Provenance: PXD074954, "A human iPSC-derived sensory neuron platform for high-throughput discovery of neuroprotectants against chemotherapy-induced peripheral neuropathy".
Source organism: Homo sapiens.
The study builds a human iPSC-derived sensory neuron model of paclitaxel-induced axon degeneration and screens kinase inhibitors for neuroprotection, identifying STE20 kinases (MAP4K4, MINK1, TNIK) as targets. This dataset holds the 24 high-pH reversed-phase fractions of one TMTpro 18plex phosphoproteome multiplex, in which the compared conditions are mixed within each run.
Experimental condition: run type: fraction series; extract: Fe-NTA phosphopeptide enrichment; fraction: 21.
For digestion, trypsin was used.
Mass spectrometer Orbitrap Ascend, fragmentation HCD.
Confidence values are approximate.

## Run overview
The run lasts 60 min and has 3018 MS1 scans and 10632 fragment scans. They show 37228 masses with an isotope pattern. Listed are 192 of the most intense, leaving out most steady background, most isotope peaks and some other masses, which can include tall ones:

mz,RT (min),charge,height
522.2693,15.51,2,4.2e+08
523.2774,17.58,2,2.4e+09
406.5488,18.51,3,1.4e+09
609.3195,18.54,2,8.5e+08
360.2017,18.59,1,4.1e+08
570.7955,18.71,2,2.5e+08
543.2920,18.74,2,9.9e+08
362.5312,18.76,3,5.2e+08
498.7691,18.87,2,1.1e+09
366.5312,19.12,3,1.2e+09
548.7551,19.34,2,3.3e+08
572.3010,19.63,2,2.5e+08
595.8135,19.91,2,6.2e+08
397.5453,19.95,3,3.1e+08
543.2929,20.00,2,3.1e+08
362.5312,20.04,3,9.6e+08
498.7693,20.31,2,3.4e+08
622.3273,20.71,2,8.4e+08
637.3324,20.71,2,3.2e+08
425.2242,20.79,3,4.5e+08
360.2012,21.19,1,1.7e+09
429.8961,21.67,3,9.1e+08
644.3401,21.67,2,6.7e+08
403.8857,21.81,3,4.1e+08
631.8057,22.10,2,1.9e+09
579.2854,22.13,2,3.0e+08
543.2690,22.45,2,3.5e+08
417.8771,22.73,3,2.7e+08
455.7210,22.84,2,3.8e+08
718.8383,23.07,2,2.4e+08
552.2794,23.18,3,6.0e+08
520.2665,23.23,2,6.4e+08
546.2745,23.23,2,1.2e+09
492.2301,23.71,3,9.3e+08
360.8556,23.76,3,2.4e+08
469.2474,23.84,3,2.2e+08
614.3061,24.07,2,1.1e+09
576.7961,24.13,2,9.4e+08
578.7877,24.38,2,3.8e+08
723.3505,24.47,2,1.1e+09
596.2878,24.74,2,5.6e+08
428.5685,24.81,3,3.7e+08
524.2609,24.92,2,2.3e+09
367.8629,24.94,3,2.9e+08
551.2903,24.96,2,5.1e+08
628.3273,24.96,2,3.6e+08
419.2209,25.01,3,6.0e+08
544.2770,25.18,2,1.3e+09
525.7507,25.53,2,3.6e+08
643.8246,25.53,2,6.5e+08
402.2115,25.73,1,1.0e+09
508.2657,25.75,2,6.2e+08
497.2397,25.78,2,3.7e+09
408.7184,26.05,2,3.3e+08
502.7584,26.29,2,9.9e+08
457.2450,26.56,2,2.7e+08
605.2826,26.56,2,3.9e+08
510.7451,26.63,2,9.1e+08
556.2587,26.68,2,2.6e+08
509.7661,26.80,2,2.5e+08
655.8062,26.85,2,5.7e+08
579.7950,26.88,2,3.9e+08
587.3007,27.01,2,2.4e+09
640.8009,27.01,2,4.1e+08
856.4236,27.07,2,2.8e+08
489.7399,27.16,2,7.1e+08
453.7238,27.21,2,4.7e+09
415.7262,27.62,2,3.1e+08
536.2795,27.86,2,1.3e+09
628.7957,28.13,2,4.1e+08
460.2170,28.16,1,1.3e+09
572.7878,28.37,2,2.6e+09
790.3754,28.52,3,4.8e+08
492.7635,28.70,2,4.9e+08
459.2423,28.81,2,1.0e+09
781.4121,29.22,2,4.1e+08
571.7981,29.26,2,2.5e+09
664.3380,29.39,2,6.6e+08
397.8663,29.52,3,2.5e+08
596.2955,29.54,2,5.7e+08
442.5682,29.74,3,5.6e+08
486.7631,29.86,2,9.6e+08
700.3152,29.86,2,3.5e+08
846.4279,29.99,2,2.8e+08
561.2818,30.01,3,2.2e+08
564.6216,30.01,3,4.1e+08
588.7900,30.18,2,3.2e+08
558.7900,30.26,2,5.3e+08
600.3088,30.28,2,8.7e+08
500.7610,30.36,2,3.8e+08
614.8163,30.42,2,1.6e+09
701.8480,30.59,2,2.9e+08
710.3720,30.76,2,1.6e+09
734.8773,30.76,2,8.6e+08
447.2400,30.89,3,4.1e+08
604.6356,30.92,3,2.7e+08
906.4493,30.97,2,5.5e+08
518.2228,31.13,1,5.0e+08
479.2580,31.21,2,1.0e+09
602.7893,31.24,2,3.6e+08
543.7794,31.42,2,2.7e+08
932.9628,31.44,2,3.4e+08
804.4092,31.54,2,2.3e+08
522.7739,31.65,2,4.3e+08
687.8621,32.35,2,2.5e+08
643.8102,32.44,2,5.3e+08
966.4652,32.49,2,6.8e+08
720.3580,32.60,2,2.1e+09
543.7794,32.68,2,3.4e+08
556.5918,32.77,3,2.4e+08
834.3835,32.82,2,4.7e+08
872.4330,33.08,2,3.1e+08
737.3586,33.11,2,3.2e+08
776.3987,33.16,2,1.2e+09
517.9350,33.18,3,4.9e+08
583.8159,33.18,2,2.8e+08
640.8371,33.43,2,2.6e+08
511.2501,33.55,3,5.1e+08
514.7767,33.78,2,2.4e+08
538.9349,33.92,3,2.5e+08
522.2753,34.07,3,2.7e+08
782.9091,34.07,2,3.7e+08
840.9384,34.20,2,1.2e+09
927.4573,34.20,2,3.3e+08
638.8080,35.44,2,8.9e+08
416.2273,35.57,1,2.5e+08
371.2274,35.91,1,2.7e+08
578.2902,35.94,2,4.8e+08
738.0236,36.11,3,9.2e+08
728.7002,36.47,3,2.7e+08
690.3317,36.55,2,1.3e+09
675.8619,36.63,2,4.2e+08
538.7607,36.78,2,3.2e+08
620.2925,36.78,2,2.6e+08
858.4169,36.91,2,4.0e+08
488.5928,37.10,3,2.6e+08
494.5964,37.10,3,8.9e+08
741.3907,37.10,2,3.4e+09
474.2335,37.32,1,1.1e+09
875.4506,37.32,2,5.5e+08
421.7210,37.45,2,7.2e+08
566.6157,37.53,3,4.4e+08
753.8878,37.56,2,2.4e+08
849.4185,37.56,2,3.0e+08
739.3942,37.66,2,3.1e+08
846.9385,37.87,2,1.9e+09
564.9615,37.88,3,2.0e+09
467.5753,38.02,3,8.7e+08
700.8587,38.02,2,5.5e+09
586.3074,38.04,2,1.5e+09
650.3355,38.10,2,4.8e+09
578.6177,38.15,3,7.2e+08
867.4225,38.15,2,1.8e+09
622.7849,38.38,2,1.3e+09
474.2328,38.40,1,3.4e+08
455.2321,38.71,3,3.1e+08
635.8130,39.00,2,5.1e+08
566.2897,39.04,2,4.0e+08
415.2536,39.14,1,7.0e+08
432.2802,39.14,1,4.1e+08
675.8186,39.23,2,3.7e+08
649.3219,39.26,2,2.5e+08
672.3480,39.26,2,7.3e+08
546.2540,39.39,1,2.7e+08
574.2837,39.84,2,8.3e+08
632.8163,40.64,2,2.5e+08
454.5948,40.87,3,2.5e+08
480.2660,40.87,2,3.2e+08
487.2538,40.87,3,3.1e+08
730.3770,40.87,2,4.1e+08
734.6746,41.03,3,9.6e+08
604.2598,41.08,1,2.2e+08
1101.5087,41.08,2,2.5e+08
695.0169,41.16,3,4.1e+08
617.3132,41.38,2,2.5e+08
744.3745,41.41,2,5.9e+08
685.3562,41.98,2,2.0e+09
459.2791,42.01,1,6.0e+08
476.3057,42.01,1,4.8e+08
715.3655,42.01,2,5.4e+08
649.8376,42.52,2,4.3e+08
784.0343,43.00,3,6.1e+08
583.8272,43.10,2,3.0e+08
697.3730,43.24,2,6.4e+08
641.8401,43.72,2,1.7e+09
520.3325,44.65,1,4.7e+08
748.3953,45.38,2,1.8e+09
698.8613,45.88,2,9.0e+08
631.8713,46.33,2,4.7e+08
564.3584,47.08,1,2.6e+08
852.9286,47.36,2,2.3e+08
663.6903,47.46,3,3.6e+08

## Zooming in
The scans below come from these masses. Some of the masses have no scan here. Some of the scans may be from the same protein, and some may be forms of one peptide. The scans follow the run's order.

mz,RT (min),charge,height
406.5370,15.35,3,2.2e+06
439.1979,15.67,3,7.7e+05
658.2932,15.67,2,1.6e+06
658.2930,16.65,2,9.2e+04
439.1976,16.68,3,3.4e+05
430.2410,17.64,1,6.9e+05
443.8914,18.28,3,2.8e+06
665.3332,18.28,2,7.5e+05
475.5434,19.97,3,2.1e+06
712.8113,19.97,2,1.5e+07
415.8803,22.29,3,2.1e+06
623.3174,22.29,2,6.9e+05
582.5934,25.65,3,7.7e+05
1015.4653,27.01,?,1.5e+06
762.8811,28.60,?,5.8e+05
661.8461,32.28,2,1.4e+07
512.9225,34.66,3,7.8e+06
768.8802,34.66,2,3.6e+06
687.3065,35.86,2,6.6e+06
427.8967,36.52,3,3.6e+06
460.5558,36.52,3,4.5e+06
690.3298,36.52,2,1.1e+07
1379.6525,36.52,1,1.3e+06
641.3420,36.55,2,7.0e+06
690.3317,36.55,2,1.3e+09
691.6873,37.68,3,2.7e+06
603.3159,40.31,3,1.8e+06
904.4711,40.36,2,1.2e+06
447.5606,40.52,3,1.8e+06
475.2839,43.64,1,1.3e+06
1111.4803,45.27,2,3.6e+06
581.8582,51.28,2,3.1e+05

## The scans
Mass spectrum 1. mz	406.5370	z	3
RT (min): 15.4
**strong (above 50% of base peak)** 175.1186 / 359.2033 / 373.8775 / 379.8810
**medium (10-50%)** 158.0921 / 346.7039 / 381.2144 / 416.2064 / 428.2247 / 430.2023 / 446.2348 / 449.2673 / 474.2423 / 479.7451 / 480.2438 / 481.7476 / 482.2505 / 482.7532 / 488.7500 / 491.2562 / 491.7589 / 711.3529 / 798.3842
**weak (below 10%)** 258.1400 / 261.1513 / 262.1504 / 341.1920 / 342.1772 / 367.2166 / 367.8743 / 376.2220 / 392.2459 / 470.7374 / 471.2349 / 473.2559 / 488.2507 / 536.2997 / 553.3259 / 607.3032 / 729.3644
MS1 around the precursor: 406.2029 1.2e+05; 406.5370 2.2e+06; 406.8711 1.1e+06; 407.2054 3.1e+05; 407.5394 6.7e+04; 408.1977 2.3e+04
Best candidate: [TMTpro]-SGSRS[Phospho]PSR
ID confidence: almost certain
Ion assignments:
m/z 158.0921: y1-NH3
m/z 175.1186: y1
m/z 262.1504: y2
m/z 341.1920: y3-H2O
m/z 342.1772: y3-NH3
m/z 346.7039: b4^2
m/z 359.2033: y3
m/z 373.8775: p-H3PO4^3
m/z 381.2144: b5-H3PO4^2
m/z 392.2459: b1
m/z 428.2247: y4-H3PO4
m/z 430.2023: b5^2
m/z 449.2673: b2
m/z 473.2559: b7-H3PO4^2
m/z 536.2997: b3

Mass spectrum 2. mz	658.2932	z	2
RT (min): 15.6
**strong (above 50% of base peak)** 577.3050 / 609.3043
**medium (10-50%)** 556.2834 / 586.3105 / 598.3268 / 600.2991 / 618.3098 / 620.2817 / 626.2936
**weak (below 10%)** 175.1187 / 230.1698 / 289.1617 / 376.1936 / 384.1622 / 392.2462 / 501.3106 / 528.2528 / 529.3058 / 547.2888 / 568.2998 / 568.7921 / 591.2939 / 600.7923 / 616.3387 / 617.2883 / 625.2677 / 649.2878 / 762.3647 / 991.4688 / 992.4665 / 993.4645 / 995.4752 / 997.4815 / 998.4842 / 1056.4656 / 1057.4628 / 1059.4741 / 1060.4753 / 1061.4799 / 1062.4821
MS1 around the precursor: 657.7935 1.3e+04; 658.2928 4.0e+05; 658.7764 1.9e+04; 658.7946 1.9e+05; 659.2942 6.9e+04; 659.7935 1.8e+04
Best candidate: [TMTpro]-SHS[Phospho]PM[Oxidation]SNR
ID confidence: almost certain
Ion assignments:
m/z 175.1187: y1
m/z 289.1617: y2
m/z 376.1936: y3
m/z 392.2462: b1
m/z 501.3106: a2
m/z 529.3058: b2
m/z 556.2834: y5-CH4SO
m/z 598.3268: b3-H3PO4
m/z 609.3043: p-H3PO4^2
m/z 620.2817: y5
m/z 626.2936: p-CH4SO^2
m/z 649.2878: p-H2O^2

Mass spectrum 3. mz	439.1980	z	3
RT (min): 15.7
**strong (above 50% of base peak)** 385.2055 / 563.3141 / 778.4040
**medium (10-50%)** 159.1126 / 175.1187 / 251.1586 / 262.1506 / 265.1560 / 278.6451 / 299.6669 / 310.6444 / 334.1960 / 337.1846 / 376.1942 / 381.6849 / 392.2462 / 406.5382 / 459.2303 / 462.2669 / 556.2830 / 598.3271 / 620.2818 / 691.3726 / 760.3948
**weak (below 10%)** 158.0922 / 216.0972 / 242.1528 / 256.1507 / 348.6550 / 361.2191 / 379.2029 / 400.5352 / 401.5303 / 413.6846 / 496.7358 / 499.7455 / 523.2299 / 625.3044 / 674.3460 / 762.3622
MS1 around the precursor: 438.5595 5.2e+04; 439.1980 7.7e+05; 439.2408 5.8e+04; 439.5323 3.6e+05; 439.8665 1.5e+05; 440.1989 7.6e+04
The same neutral mass as scan 2, in a different charge state and at about the same time. Recurring here: that scan's b1, y1, y3 and y5.
Best candidate: [TMTpro]-SHS[Phospho]PM[Oxidation]SNR
ID confidence: almost certain
Ion assignments:
m/z 158.0922: y1-NH3
m/z 175.1187: y1
m/z 256.1507: b2-H2O^2
m/z 265.1560: b2^2
m/z 278.6451: y5-CH4SO^2
m/z 299.6669: b3-H3PO4^2
m/z 310.6444: y5^2
m/z 348.6550: b3^2
m/z 376.1942: y3
m/z 392.2462: b1
m/z 406.5382: p-H3PO4^3
m/z 413.6846: y7-H3PO4^2
m/z 459.2303: y4-CH4SO
m/z 523.2299: y4
m/z 556.2830: y5-CH4SO
m/z 598.3271: b3-H3PO4
m/z 620.2818: y5

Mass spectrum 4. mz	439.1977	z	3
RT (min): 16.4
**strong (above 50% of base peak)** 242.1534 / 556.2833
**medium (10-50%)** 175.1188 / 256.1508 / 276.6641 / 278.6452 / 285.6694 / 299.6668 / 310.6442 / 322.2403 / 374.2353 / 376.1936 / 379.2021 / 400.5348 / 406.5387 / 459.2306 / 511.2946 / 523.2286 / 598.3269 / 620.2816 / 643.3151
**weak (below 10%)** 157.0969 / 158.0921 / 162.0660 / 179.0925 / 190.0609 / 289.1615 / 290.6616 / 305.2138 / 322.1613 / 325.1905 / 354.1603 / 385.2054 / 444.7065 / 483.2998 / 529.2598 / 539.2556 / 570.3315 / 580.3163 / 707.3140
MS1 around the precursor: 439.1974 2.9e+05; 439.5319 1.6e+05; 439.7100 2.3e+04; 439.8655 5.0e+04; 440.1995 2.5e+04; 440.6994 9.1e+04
Same neutral mass as scan 2, in a different charge state. A modification may sit on another residue here, which would move the fragments between the two sites. The peaks in common include scan 2's y1, y2, y3 and y5.
Best candidate: [TMTpro]-S[Phospho]HSPM[Oxidation]SNR
ID confidence: almost certain
Ion assignments:
m/z 158.0921: y1-NH3
m/z 175.1188: y1
m/z 256.1508: b2-H3PO4^2
m/z 278.6452: y5-CH4SO^2
m/z 289.1615: y2
m/z 299.6668: b3-H3PO4^2
m/z 305.2138: tag ion
m/z 310.6442: y5^2
m/z 322.1613: y6-CH4SO^2
m/z 354.1603: y6^2
m/z 376.1936: y3
m/z 406.5387: p-H3PO4^3
m/z 459.2306: y4-CH4SO
m/z 511.2946: b2-H3PO4
m/z 523.2286: y4
m/z 556.2833: y5-CH4SO
m/z 598.3269: b3-H3PO4
m/z 620.2816: y5
m/z 643.3151: y6-CH4SO
m/z 707.3140: y6

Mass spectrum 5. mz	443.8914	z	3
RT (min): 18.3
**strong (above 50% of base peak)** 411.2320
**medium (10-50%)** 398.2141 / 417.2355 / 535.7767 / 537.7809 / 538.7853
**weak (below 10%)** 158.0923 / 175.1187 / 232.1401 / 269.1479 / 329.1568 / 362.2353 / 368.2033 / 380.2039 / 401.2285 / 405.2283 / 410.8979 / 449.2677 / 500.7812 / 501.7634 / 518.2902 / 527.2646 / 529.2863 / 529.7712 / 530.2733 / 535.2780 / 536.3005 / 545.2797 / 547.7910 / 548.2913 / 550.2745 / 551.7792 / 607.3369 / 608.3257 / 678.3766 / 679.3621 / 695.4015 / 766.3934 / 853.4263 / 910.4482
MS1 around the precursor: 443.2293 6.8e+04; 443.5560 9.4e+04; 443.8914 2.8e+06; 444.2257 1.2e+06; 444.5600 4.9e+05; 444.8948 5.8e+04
Best candidate: [TMTpro]-GSSAARPS[Phospho]GR
ID confidence: almost certain
Ion assignments:
m/z 158.0923: y1-NH3
m/z 175.1187: y1
m/z 232.1401: y2
m/z 362.2353: b1
m/z 398.2141: y4-H3PO4
m/z 411.2320: p-H3PO4^3
m/z 449.2677: b2
m/z 500.7812: b8-H3PO4^2
m/z 518.2902: b3-H2O
m/z 529.2863: b9-H3PO4^2
m/z 536.3005: b3
m/z 607.3369: b4
m/z 678.3766: b5

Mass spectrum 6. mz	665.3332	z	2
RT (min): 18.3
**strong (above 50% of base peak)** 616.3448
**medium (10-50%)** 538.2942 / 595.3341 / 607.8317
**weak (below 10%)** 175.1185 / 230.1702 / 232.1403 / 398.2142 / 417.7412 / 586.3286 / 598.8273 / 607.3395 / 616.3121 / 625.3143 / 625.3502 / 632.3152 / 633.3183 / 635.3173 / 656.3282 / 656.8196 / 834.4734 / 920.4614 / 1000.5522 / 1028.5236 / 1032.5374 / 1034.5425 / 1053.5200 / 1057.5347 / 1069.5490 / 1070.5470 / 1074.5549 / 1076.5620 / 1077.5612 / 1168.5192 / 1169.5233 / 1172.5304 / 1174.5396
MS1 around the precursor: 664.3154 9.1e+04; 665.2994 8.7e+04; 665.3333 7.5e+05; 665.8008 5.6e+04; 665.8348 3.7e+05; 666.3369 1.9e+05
Same neutral mass as scan 5, in a different charge state and at about the same time. Recurring here: scan 5's b4, y1 and y2.
Best candidate: [TMTpro]-GSSAARPS[Phospho]GR
ID confidence: highly likely
Ion assignments:
m/z 175.1185: y1
m/z 232.1403: y2
m/z 398.2142: y4-H3PO4
m/z 417.7412: b6^2
m/z 607.3395: b4
m/z 616.3448: p-H3PO4^2
m/z 625.3502: y6-H3PO4
m/z 656.3282: p-H2O^2
m/z 656.8196: p-NH3^2
m/z 834.4734: b6
m/z 1000.5522: b8-H3PO4

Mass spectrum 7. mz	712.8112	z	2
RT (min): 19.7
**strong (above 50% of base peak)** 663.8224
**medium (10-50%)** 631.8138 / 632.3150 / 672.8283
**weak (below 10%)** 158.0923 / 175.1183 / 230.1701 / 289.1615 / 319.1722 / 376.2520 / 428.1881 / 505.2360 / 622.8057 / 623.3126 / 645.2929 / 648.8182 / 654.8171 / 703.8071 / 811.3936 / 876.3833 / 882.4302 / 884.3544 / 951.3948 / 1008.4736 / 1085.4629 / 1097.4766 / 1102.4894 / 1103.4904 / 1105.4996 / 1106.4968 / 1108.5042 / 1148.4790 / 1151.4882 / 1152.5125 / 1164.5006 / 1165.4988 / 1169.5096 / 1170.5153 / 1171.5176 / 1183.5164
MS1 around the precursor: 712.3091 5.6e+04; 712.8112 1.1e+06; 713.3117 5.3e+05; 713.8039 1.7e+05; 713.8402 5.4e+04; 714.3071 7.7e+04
Best candidate: [TMTpro]-ASC[Carbamidomethyl]STAGS[Phospho]GSR
ID confidence: almost certain
Ion assignments:
m/z 158.0923: y1-NH3
m/z 175.1183: y1
m/z 319.1722: y3
m/z 376.2520: b1
m/z 623.3126: b3
m/z 663.8224: p-H3PO4^2
m/z 703.8071: p-H2O^2
m/z 811.3936: b5
m/z 882.4302: b6
m/z 951.3948: y10-H3PO4
m/z 1008.4736: b8-H3PO4

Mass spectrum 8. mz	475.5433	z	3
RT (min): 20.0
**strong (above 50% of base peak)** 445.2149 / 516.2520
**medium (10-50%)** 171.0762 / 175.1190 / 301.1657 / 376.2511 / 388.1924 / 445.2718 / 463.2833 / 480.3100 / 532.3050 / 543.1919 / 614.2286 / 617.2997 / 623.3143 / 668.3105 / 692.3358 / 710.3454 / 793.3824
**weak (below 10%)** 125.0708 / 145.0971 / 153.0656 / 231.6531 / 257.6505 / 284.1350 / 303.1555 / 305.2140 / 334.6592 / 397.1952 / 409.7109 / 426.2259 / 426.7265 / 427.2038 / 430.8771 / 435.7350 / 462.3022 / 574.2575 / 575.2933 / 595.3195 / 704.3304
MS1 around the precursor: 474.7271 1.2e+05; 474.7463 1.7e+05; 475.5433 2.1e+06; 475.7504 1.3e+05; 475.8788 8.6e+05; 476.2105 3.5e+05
Same neutral mass as scan 7, in a different charge state and at about the same time. A modification may sit on another residue here, which would move the fragments between the two sites. The peaks in common include scan 7's b1, b3 and y1.
Best candidate: [TMTpro]-ASC[Carbamidomethyl]STAGSGS[Phospho]R
ID confidence: highly likely
Also possible: [TMTpro]-ASC[Carbamidomethyl]STAGS[Phospho]GSR (less likely)
The doubt is over which residue is modified.
Ion assignments under the best match:
m/z 175.1190: y1
m/z 305.2140: tag ion
m/z 376.2511: b1
m/z 388.1924: y4-H3PO4
m/z 445.2149: y5-H3PO4
m/z 445.2718: b2-H2O
m/z 463.2833: b2
m/z 516.2520: y6-H3PO4
m/z 543.1919: y5
m/z 595.3195: a3
m/z 614.2286: y6
m/z 617.2997: y7-H3PO4
m/z 623.3143: b3
m/z 692.3358: b4-H2O
m/z 704.3304: y8-H3PO4
m/z 710.3454: b4
m/z 793.3824: b5-H2O

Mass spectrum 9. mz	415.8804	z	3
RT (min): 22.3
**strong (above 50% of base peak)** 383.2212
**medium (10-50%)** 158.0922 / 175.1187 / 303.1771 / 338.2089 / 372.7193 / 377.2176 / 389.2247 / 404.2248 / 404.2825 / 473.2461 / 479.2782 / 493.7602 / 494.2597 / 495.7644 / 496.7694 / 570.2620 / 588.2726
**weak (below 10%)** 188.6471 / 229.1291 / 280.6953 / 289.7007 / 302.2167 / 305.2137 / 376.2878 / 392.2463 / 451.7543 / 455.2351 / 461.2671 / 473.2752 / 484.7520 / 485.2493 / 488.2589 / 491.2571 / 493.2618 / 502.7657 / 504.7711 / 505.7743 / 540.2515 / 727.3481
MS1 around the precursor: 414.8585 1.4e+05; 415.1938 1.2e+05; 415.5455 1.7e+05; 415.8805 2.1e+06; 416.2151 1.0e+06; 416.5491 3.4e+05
Best candidate: [TMTpro]-VRDS[Phospho]TGAR
ID confidence: almost certain
Ion assignments:
m/z 158.0922: y1-NH3
m/z 175.1187: y1
m/z 229.1291: y2-NH3
m/z 280.6953: b2^2
m/z 303.1771: y3
m/z 305.2137: tag ion
m/z 338.2089: b3^2
m/z 372.7193: b4-H3PO4^2
m/z 376.2878: a1
m/z 383.2212: p-H3PO4^3
m/z 404.2248: y4
m/z 404.2825: b1
m/z 451.7543: b6-H3PO4^2
m/z 473.2461: y5-H3PO4
m/z 588.2726: y6-H3PO4

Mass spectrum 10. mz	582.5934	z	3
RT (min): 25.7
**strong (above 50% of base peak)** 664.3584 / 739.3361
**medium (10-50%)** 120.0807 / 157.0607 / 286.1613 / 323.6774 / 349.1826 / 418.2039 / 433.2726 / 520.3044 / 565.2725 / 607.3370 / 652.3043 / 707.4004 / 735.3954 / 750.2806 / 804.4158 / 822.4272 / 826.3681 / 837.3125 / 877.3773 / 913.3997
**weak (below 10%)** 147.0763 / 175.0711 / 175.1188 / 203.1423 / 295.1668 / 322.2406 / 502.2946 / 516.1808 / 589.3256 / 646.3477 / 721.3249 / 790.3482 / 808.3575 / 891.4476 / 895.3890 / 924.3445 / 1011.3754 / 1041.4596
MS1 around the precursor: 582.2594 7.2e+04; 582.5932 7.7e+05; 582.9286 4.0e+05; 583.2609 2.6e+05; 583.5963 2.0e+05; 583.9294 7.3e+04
Best candidate: [TMTpro]-QSSGASSSSFS[Phospho]SSR
ID confidence: more likely than not
Also possible: [TMTpro]-QSSGASSSSFSSS[Phospho]R (less likely); [TMTpro]-QSSGASSSSFSS[Phospho]SR (less likely)
The doubt is over which residue is modified.
Ion assignments under the best match:
m/z 120.0807: immonium F
m/z 147.0763: internal SS-CO
m/z 157.0607: internal SS-H2O
m/z 175.0711: internal SS
m/z 175.1188: y1
m/z 349.1826: y3
m/z 418.2039: y4-H3PO4
m/z 433.2726: b1
m/z 502.2946: b2-H2O
m/z 516.1808: y4
m/z 520.3044: b2
m/z 565.2725: y5-H3PO4
m/z 589.3256: b3-H2O
m/z 607.3370: b3
m/z 646.3477: b4-H2O
m/z 652.3043: y6-H3PO4
m/z 664.3584: b4
m/z 707.4004: a5
m/z 735.3954: b5
m/z 739.3361: y7-H3PO4
m/z 750.2806: y6
m/z 804.4158: b6-H2O
m/z 822.4272: b6
m/z 826.3681: y8-H3PO4
m/z 837.3125: y7
m/z 891.4476: b7-H2O
m/z 913.3997: y9-H3PO4
m/z 924.3445: y8
m/z 1011.3754: y9
m/z 1041.4596: y11-H3PO4

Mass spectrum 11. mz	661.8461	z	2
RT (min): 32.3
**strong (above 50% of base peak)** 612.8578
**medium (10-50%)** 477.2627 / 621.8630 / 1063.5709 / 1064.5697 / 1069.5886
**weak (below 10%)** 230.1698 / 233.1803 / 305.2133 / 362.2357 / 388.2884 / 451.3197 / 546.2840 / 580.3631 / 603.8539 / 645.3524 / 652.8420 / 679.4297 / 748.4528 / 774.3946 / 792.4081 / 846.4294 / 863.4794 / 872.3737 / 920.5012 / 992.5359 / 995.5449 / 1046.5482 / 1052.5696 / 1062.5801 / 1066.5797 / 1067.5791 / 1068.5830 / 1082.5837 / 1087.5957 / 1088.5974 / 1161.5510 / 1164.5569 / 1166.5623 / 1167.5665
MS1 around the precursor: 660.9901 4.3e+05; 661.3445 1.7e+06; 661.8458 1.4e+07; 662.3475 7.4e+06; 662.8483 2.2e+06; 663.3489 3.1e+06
Best candidate: none found

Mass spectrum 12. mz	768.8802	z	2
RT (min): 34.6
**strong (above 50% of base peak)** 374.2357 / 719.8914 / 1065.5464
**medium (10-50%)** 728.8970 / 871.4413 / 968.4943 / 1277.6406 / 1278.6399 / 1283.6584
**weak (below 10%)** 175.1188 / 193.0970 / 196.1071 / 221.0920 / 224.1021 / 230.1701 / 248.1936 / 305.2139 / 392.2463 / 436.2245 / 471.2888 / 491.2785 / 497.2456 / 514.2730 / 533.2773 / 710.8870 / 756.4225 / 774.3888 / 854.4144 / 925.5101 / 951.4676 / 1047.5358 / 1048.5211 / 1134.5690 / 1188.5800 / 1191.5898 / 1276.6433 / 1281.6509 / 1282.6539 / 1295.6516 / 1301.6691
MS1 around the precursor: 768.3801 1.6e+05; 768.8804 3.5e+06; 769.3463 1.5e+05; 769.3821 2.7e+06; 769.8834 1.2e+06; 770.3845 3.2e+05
Best candidate: [TMTpro]-S[Phospho]PPPPYPGNAR
ID confidence: almost certain
Ion assignments:
m/z 175.1188: y1
m/z 305.2139: tag ion
m/z 436.2245: y8^2
m/z 471.2888: b2-H3PO4
m/z 497.2456: y5-NH3
m/z 514.2730: y5
m/z 533.2773: y10^2
m/z 719.8914: p-H3PO4^2
m/z 774.3888: y7
m/z 854.4144: y8-NH3
m/z 871.4413: y8
m/z 925.5101: b6-H3PO4
m/z 951.4676: y9-NH3
m/z 968.4943: y9
m/z 1048.5211: y10-NH3
m/z 1065.5464: y10

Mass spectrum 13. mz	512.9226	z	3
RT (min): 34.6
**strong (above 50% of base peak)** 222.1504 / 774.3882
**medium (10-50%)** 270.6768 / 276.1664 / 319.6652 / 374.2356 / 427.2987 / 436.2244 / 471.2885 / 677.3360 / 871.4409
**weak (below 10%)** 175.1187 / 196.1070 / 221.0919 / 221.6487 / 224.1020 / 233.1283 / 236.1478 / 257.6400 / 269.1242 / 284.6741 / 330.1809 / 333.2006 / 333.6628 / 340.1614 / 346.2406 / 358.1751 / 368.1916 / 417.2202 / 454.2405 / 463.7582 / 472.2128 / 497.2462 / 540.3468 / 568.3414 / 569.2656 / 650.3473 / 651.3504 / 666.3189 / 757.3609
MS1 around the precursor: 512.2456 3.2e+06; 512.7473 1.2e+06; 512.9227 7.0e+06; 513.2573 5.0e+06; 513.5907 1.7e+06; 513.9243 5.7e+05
Same neutral mass as scan 12, at another charge and at about the same time. Shared peaks include that scan's y1, y7, y8 and y8^2.
Best candidate: [TMTpro]-S[Phospho]PPPPYPGNAR
ID confidence: almost certain
Ion assignments:
m/z 175.1187: y1
m/z 257.6400: y5^2
m/z 269.1242: internal PGN
m/z 340.1614: internal PGNA
m/z 358.1751: internal PPY
m/z 417.2202: y4
m/z 436.2244: y8^2
m/z 471.2885: b2-H3PO4
m/z 472.2128: b1
m/z 497.2462: y5-NH3
m/z 568.3414: b3-H3PO4
m/z 569.2656: b2
m/z 666.3189: b3
m/z 677.3360: y6
m/z 757.3609: y7-NH3
m/z 774.3882: y7
m/z 871.4409: y8

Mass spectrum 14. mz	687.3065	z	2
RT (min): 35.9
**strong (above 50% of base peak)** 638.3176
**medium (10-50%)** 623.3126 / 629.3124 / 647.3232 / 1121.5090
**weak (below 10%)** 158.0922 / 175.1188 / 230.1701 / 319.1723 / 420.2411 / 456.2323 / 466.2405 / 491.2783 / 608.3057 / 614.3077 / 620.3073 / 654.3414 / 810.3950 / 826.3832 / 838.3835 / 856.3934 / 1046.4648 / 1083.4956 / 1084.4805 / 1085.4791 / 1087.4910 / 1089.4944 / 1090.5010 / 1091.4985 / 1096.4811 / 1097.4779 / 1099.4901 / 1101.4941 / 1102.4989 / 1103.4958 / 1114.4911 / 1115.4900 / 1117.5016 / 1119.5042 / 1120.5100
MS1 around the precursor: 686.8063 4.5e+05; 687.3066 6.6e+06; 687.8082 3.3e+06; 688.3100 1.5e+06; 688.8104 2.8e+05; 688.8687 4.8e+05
Best candidate: [TMTpro]-DAYSS[Phospho]FGSR
ID confidence: about even
Also possible: [TMTpro]-DAYS[Phospho]SFGSR (about even)
The doubt is over which residue is modified.
Ion assignments under the best match:
m/z 158.0922: y1-NH3
m/z 175.1188: y1
m/z 319.1723: y3
m/z 420.2411: b1
m/z 466.2405: y4
m/z 491.2783: b2
m/z 638.3176: p-H3PO4^2
m/z 654.3414: b3
m/z 810.3950: b5-H3PO4
m/z 856.3934: y8-H3PO4

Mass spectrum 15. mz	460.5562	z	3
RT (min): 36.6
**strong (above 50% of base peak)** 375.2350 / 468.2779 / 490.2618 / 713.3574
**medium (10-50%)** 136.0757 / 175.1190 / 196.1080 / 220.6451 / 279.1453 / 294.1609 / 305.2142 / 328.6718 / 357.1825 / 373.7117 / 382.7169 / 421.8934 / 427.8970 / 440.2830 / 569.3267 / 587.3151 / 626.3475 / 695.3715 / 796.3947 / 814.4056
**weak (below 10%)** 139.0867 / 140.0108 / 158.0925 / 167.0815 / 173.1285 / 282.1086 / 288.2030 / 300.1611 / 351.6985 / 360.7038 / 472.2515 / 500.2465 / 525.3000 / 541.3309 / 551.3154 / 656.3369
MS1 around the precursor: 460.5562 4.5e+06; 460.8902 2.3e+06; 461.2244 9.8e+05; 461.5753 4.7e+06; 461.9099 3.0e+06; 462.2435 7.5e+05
Best candidate: [TMTpro]-YTGS[Phospho]PDSLR
ID confidence: almost certain
Ion assignments:
m/z 136.0757: immonium Y
m/z 158.0925: y1-NH3
m/z 175.1190: y1
m/z 288.2030: y2
m/z 294.1609: y5^2
m/z 305.2142: tag ion
m/z 328.6718: y6-H3PO4^2
m/z 357.1825: y7-H3PO4^2
m/z 375.2350: y3
m/z 427.8970: p-H3PO4^3
m/z 440.2830: a1
m/z 468.2779: b1
m/z 472.2515: y4-H2O
m/z 490.2618: y4
m/z 541.3309: a2
m/z 551.3154: b2-H2O
m/z 569.3267: b2
m/z 587.3151: y5
m/z 626.3475: b3
m/z 656.3369: y6-H3PO4
m/z 695.3715: b4-H3PO4
m/z 713.3574: y7-H3PO4
m/z 814.4056: y8-H3PO4

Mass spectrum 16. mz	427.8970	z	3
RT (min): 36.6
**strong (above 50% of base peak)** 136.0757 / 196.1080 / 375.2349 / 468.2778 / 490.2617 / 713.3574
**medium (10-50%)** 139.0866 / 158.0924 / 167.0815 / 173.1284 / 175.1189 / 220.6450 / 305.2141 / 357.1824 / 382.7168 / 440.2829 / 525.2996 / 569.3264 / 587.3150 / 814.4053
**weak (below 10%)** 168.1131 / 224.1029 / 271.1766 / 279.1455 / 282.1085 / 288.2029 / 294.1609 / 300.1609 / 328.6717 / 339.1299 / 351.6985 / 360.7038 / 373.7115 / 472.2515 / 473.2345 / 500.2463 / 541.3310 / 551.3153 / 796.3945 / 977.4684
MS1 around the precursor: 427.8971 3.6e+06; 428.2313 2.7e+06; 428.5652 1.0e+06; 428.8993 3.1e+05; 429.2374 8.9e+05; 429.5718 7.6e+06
Compared with scan 15, the neutral mass is about 97.98 Da lighter. The peaks in common include scan 15's b1, b2, y1, y2, y3, y4, y5 and y5^2.
Best candidate: [TMTpro]-YTGS[Dehydrated]PDSLR
ID confidence: highly likely
Ion assignments:
m/z 136.0757: immonium Y
m/z 139.0866: internal S[Dehydrated]P-CO
m/z 158.0924: y1-NH3
m/z 167.0815: internal S[Dehydrated]P
m/z 175.1189: y1
m/z 224.1029: internal GS[Dehydrated]P
m/z 271.1766: y2-NH3
m/z 282.1085: internal S[Dehydrated]PD
m/z 288.2029: y2
m/z 294.1609: y5^2
m/z 305.2141: tag ion
m/z 328.6717: y6^2
m/z 339.1299: internal GS[Dehydrated]PD
m/z 357.1824: y7^2
m/z 375.2349: y3
m/z 440.2829: a1
m/z 468.2778: b1
m/z 472.2515: y4-H2O
m/z 473.2345: y4-NH3
m/z 490.2617: y4
m/z 541.3310: a2
m/z 551.3153: b2-H2O
m/z 569.3264: b2
m/z 587.3150: y5
m/z 713.3574: y7
m/z 796.3945: y8-H2O
m/z 814.4053: y8

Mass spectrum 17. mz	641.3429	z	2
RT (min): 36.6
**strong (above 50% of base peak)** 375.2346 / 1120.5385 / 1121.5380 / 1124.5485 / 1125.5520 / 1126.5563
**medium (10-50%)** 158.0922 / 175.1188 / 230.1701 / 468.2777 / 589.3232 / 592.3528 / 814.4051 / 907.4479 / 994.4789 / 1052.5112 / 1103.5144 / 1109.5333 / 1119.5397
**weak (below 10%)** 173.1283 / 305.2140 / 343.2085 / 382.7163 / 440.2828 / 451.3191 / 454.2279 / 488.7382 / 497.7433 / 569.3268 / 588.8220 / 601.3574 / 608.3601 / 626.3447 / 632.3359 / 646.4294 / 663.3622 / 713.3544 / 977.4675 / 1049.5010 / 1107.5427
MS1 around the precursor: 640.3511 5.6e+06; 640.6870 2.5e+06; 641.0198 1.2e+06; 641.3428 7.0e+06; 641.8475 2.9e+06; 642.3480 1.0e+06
The same neutral mass as scan 16, in a different charge state and at about the same time. The peaks in common include that scan's b1, b2, y1, y3, y7 and y8.
Best candidate: [TMTpro]-YTGS[Dehydrated]PDSLR
ID confidence: more likely than not
Also possible: [TMTpro]-YTGSPD[Dehydrated]SLR (less likely)
The doubt is over which residue is modified.
Ion assignments under the best match:
m/z 158.0922: y1-NH3
m/z 175.1188: y1
m/z 305.2140: tag ion
m/z 375.2346: y3
m/z 440.2828: a1
m/z 468.2777: b1
m/z 569.3268: b2
m/z 626.3447: b3
m/z 632.3359: p-H2O^2
m/z 713.3544: y7
m/z 814.4051: y8
m/z 907.4479: b6
m/z 994.4789: b7

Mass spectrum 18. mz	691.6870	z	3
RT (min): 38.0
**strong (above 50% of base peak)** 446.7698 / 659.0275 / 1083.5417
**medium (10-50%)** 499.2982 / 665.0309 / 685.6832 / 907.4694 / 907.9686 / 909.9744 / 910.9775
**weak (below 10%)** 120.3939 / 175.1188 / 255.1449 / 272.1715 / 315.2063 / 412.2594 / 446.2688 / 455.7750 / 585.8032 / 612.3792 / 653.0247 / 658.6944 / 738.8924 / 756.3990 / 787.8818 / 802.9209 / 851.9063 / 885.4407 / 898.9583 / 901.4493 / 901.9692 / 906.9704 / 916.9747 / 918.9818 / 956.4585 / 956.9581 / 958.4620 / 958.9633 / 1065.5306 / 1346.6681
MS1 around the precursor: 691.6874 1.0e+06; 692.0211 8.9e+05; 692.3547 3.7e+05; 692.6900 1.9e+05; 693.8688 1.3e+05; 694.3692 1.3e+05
Best candidate: [TMTpro]-PARPPS[Phospho]PTEQEGAVPR
ID confidence: almost certain
Ion assignments:
m/z 175.1188: y1
m/z 255.1449: y2-NH3
m/z 272.1715: y2
m/z 315.2063: b3^2
m/z 412.2594: b5^2
m/z 446.7698: b6-H3PO4^2
m/z 499.2982: y5
m/z 585.8032: b8-H2O^2
m/z 612.3792: b3-NH3
m/z 659.0275: p-H3PO4^3
m/z 685.6832: p-H2O^3
m/z 738.8924: b11-H3PO4^2
m/z 756.3990: y7
m/z 787.8818: b11^2
m/z 802.9209: b13-H3PO4^2
m/z 851.9063: b13^2
m/z 885.4407: y8
m/z 901.4493: b14^2
m/z 1065.5306: y10-H2O
m/z 1083.5417: y10
m/z 1346.6681: y13-H3PO4

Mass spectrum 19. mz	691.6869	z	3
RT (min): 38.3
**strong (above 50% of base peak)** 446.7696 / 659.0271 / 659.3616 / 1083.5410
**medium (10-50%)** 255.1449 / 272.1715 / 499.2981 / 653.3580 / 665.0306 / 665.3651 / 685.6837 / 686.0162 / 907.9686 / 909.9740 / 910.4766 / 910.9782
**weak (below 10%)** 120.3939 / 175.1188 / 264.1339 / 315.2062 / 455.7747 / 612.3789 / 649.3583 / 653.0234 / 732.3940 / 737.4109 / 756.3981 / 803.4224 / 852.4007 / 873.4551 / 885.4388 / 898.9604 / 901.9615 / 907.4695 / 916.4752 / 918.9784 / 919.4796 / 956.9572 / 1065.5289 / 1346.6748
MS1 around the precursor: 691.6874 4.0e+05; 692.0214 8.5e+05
Same precursor as scan 18 and at about the same time. Recurring here: scan 18's b3^2, y1, y2, y5, y7, y8 and y10.
Best candidate: [TMTpro]-PARPPS[Phospho]PTEQEGAVPR
ID confidence: highly likely
Ion assignments:
m/z 175.1188: y1
m/z 255.1449: y2-NH3
m/z 272.1715: y2
m/z 315.2062: b3^2
m/z 446.7696: b6-H3PO4^2
m/z 499.2981: y5
m/z 612.3789: b3-NH3
m/z 659.0271: p-H3PO4^3
m/z 659.3616: p-H3PO4^3 M+1
m/z 685.6837: p-H2O^3
m/z 686.0162: p-NH3^3
m/z 756.3981: y7
m/z 885.4388: y8
m/z 1065.5289: y10-H2O
m/z 1083.5410: y10
m/z 1346.6748: y13-H3PO4

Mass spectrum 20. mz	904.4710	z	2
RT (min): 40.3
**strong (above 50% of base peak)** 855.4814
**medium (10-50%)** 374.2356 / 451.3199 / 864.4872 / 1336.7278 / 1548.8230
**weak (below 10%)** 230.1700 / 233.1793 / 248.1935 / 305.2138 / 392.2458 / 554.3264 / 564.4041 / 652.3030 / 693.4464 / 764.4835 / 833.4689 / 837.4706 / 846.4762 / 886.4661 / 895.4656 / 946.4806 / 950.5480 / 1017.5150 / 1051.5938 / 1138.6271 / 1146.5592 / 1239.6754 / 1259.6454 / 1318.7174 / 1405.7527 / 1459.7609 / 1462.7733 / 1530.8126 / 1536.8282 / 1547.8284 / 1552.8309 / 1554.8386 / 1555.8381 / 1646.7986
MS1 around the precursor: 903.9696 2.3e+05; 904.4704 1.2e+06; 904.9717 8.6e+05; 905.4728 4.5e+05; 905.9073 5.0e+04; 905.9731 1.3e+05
Best candidate: [TMTpro]-S[Phospho]PTSTGEAELK[TMTpro]
ID confidence: almost certain
Ion assignments:
m/z 305.2138: tag ion
m/z 451.3199: y1
m/z 564.4041: y2
m/z 652.3030: b3-H2O
m/z 693.4464: y3
m/z 764.4835: y4
m/z 855.4814: p-H3PO4^2
m/z 895.4656: p-H2O^2
m/z 946.4806: b7-H3PO4
m/z 950.5480: y6
m/z 1017.5150: b8-H3PO4
m/z 1051.5938: y7
m/z 1138.6271: y8
m/z 1146.5592: b9-H3PO4
m/z 1239.6754: y9
m/z 1259.6454: b10-H3PO4
m/z 1318.7174: y10-H2O
m/z 1336.7278: y10

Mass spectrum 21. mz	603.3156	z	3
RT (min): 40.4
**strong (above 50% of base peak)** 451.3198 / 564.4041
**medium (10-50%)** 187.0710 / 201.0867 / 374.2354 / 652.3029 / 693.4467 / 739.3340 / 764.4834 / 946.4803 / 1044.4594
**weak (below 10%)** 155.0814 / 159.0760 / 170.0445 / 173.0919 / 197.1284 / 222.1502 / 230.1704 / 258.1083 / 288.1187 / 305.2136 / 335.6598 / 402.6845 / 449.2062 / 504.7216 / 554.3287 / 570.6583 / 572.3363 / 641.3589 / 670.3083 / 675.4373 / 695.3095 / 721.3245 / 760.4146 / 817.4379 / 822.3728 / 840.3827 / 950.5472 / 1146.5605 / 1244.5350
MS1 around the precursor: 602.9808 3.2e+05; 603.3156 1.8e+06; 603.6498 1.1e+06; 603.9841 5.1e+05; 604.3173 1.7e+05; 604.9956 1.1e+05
The same neutral mass as scan 20, at another charge and at about the same time. Shared peaks include that scan's y1, y2, y3, y4 and y6.
Best candidate: [TMTpro]-S[Phospho]PTSTGEAELK[TMTpro]
ID confidence: almost certain
Ion assignments:
m/z 159.0760: internal TG
m/z 173.0919: internal EA-CO
m/z 187.0710: internal GE
m/z 201.0867: internal EA
m/z 258.1083: internal GEA
m/z 288.1187: internal TGE
m/z 305.2136: tag ion
m/z 374.2354: y4-NH3^2
m/z 451.3198: y1
m/z 564.4041: y2
m/z 570.6583: p-H3PO4^3
m/z 572.3363: b3-H3PO4
m/z 652.3029: b3-H2O
m/z 670.3083: b3
m/z 675.4373: y3-H2O
m/z 693.4467: y3
m/z 739.3340: b4-H2O
m/z 760.4146: b5-H3PO4
m/z 764.4834: y4
m/z 817.4379: b6-H3PO4
m/z 840.3827: b5-H2O
m/z 946.4803: b7-H3PO4
m/z 950.5472: y6
m/z 1044.4594: b7
m/z 1146.5605: b9-H3PO4
m/z 1244.5350: b9

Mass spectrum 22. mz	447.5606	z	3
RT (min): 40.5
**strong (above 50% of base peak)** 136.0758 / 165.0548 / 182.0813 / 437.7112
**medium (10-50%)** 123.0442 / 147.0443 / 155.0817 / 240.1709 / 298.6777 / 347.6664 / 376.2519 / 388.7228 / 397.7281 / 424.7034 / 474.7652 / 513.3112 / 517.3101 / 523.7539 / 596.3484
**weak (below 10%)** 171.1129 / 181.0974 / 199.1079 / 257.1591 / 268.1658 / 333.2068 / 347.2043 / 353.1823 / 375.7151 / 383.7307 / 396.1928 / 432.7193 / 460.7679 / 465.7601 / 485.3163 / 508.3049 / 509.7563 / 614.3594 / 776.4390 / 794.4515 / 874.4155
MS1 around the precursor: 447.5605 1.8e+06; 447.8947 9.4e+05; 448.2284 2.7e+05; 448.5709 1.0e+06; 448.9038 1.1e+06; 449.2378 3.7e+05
Best candidate: [TMTpro]-AHT[Phospho]PTPGIY
ID confidence: highly likely
Ion assignments:
m/z 136.0758: immonium Y
m/z 155.0817: internal PG
m/z 171.1129: internal GI
m/z 181.0974: internal PT-H2O
m/z 182.0813: y1
m/z 199.1079: internal PT
m/z 257.1591: b2^2
m/z 268.1658: internal PGI
m/z 298.6777: b3-H3PO4^2
m/z 347.2043: b4-H3PO4^2
m/z 347.6664: b3^2
m/z 353.1823: internal PTPG
m/z 376.2519: b1
m/z 396.1928: b4^2
m/z 397.7281: b5-H3PO4^2
m/z 437.7112: b5-H2O^2
m/z 474.7652: b7-H3PO4^2
m/z 485.3163: a2
m/z 513.3112: b2
m/z 523.7539: b7^2
m/z 596.3484: b3-H3PO4
m/z 794.4515: b5-H3PO4
m/z 874.4155: b5-H2O

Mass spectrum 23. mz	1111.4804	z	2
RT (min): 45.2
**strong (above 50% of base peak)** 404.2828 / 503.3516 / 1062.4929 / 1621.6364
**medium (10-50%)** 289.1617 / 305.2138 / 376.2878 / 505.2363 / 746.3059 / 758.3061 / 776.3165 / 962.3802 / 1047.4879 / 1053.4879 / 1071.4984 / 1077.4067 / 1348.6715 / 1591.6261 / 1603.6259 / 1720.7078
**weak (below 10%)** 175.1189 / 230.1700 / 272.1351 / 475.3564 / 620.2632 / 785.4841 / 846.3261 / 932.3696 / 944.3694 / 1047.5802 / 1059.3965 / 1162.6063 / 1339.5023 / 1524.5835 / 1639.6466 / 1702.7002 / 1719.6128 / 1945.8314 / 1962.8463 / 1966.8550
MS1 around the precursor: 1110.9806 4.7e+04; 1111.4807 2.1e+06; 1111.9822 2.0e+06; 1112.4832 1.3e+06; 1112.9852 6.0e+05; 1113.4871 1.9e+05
Best candidate: [TMTpro]-VVPGQFDDADSS[Phospho]DSENR
ID confidence: more likely than not
Also possible: [TMTpro]-VVPGQFDDADS[Phospho]SDSENR (less likely)
The doubt is over which residue is modified.
Ion assignments under the best match:
m/z 175.1189: y1
m/z 272.1351: y2-NH3
m/z 289.1617: y2
m/z 305.2138: tag ion
m/z 376.2878: a1
m/z 404.2828: b1
m/z 475.3564: a2
m/z 503.3516: b2
m/z 505.2363: y4
m/z 620.2632: y5
m/z 776.3165: y7-H3PO4
m/z 785.4841: b5
m/z 962.3802: y9-H3PO4
m/z 1047.5802: b7
m/z 1062.4929: p-H3PO4^2
m/z 1077.4067: y10-H3PO4
m/z 1162.6063: b8
m/z 1339.5023: y12-H3PO4
m/z 1348.6715: b10
m/z 1524.5835: y14-H3PO4
m/z 1621.6364: y15-H3PO4
m/z 1719.6128: y15
m/z 1720.7078: y16-H3PO4

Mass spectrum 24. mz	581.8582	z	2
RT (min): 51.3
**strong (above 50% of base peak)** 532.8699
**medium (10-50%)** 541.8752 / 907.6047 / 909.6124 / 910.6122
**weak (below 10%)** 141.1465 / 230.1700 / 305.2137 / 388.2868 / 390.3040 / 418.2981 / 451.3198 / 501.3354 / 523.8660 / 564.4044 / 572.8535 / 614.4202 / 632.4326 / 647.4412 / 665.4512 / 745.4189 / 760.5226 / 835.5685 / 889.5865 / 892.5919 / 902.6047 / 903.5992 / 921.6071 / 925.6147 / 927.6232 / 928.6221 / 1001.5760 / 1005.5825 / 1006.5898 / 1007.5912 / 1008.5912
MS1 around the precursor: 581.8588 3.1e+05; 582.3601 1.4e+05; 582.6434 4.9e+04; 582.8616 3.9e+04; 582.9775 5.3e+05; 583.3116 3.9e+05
Best candidate: unassigned

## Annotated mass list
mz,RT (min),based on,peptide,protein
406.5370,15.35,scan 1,[TMTpro]-SGSRS[Phospho]PSR,TRA2A (or a close relative)
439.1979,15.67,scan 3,[TMTpro]-SHS[Phospho]PM[Oxidation]SNR,TRA2A
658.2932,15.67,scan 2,[TMTpro]-SHS[Phospho]PM[Oxidation]SNR,TRA2A
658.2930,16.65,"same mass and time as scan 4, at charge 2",[TMTpro]-S[Phospho]HSPM[Oxidation]SNR,TRA2A
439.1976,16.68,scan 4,[TMTpro]-S[Phospho]HSPM[Oxidation]SNR,TRA2A
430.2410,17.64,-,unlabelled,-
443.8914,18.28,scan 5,[TMTpro]-GSSAARPS[Phospho]GR,ABL2
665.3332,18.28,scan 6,[TMTpro]-GSSAARPS[Phospho]GR,ABL2
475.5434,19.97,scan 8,[TMTpro]-ASC[Carbamidomethyl]STAGSGS[Phospho]R (site uncertain),MARK4
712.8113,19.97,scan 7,[TMTpro]-ASC[Carbamidomethyl]STAGS[Phospho]GSR,MARK4
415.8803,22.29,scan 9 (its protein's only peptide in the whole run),[TMTpro]-VRDS[Phospho]TGAR,HDLBP (rests on one peptide)
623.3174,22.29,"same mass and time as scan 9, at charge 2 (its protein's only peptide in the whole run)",[TMTpro]-VRDS[Phospho]TGAR,HDLBP (rests on one peptide)
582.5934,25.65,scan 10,[TMTpro]-QSSGASSSSFS[Phospho]SSR (site uncertain),DDX3X
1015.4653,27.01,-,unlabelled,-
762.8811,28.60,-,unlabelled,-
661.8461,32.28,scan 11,unlabelled,-
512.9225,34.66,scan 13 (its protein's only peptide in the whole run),[TMTpro]-S[Phospho]PPPPYPGNAR,CYYR1 (rests on one peptide)
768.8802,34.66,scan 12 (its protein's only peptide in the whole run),[TMTpro]-S[Phospho]PPPPYPGNAR,CYYR1 (rests on one peptide)
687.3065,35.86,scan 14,[TMTpro]-DAYSS[Phospho]FGSR (site uncertain),DDX3X (or a close relative)
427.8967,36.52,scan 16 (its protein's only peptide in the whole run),[TMTpro]-YTGS[Dehydrated]PDSLR,PLXNA4 (or a close relative) (rests on one peptide)
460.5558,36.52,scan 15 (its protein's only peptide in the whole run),[TMTpro]-YTGS[Phospho]PDSLR,PLXNA4 (or a close relative) (rests on one peptide)
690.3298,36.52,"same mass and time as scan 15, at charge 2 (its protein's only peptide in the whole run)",[TMTpro]-YTGS[Phospho]PDSLR,PLXNA4 (or a close relative) (rests on one peptide)
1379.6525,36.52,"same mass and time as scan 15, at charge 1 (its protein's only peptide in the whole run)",[TMTpro]-YTGS[Phospho]PDSLR,PLXNA4 (or a close relative) (rests on one peptide)
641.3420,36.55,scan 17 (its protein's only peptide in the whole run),[TMTpro]-YTGS[Dehydrated]PDSLR (site uncertain),PLXNA4 (or a close relative) (rests on one peptide)
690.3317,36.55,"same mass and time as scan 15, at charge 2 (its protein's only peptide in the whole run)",[TMTpro]-YTGS[Phospho]PDSLR,PLXNA4 (or a close relative) (rests on one peptide)
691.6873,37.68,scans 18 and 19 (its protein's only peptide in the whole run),[TMTpro]-PARPPS[Phospho]PTEQEGAVPR,ZNF513 (rests on one peptide)
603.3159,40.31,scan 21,[TMTpro]-S[Phospho]PTSTGEAELK[TMTpro],MARK4
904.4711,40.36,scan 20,[TMTpro]-S[Phospho]PTSTGEAELK[TMTpro],MARK4
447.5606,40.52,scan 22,[TMTpro]-AHT[Phospho]PTPGIY,TRA2A
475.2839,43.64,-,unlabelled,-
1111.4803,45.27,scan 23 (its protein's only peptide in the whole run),[TMTpro]-VVPGQFDDADSS[Phospho]DSENR (site uncertain),RIOK1 (rests on one peptide)
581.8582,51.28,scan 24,unlabelled,-

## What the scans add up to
- Scans 1, 2, 3, 4 and 22: 3 peptides of Transformer-2 protein homolog alpha (TRA2A, Q13595). These scans cover residues 34-41, 98-105 and 200-208 of its 282 residues. 1 of the peptides could also come from a close relative.
- Scans 7, 8, 20 and 21: 2 peptides of MAP/microtubule affinity-regulating kinase 4 (MARK4, Q96L34). These scans cover residues 438-448 and 457-467 of its 752 residues.
- Scans 10 and 14: 2 peptides of ATP-dependent RNA helicase DDX3X (DDX3X, O00571). These scans cover residues 67-75 and 604-617 of its 662 residues. 1 of the peptides could also come from a close relative.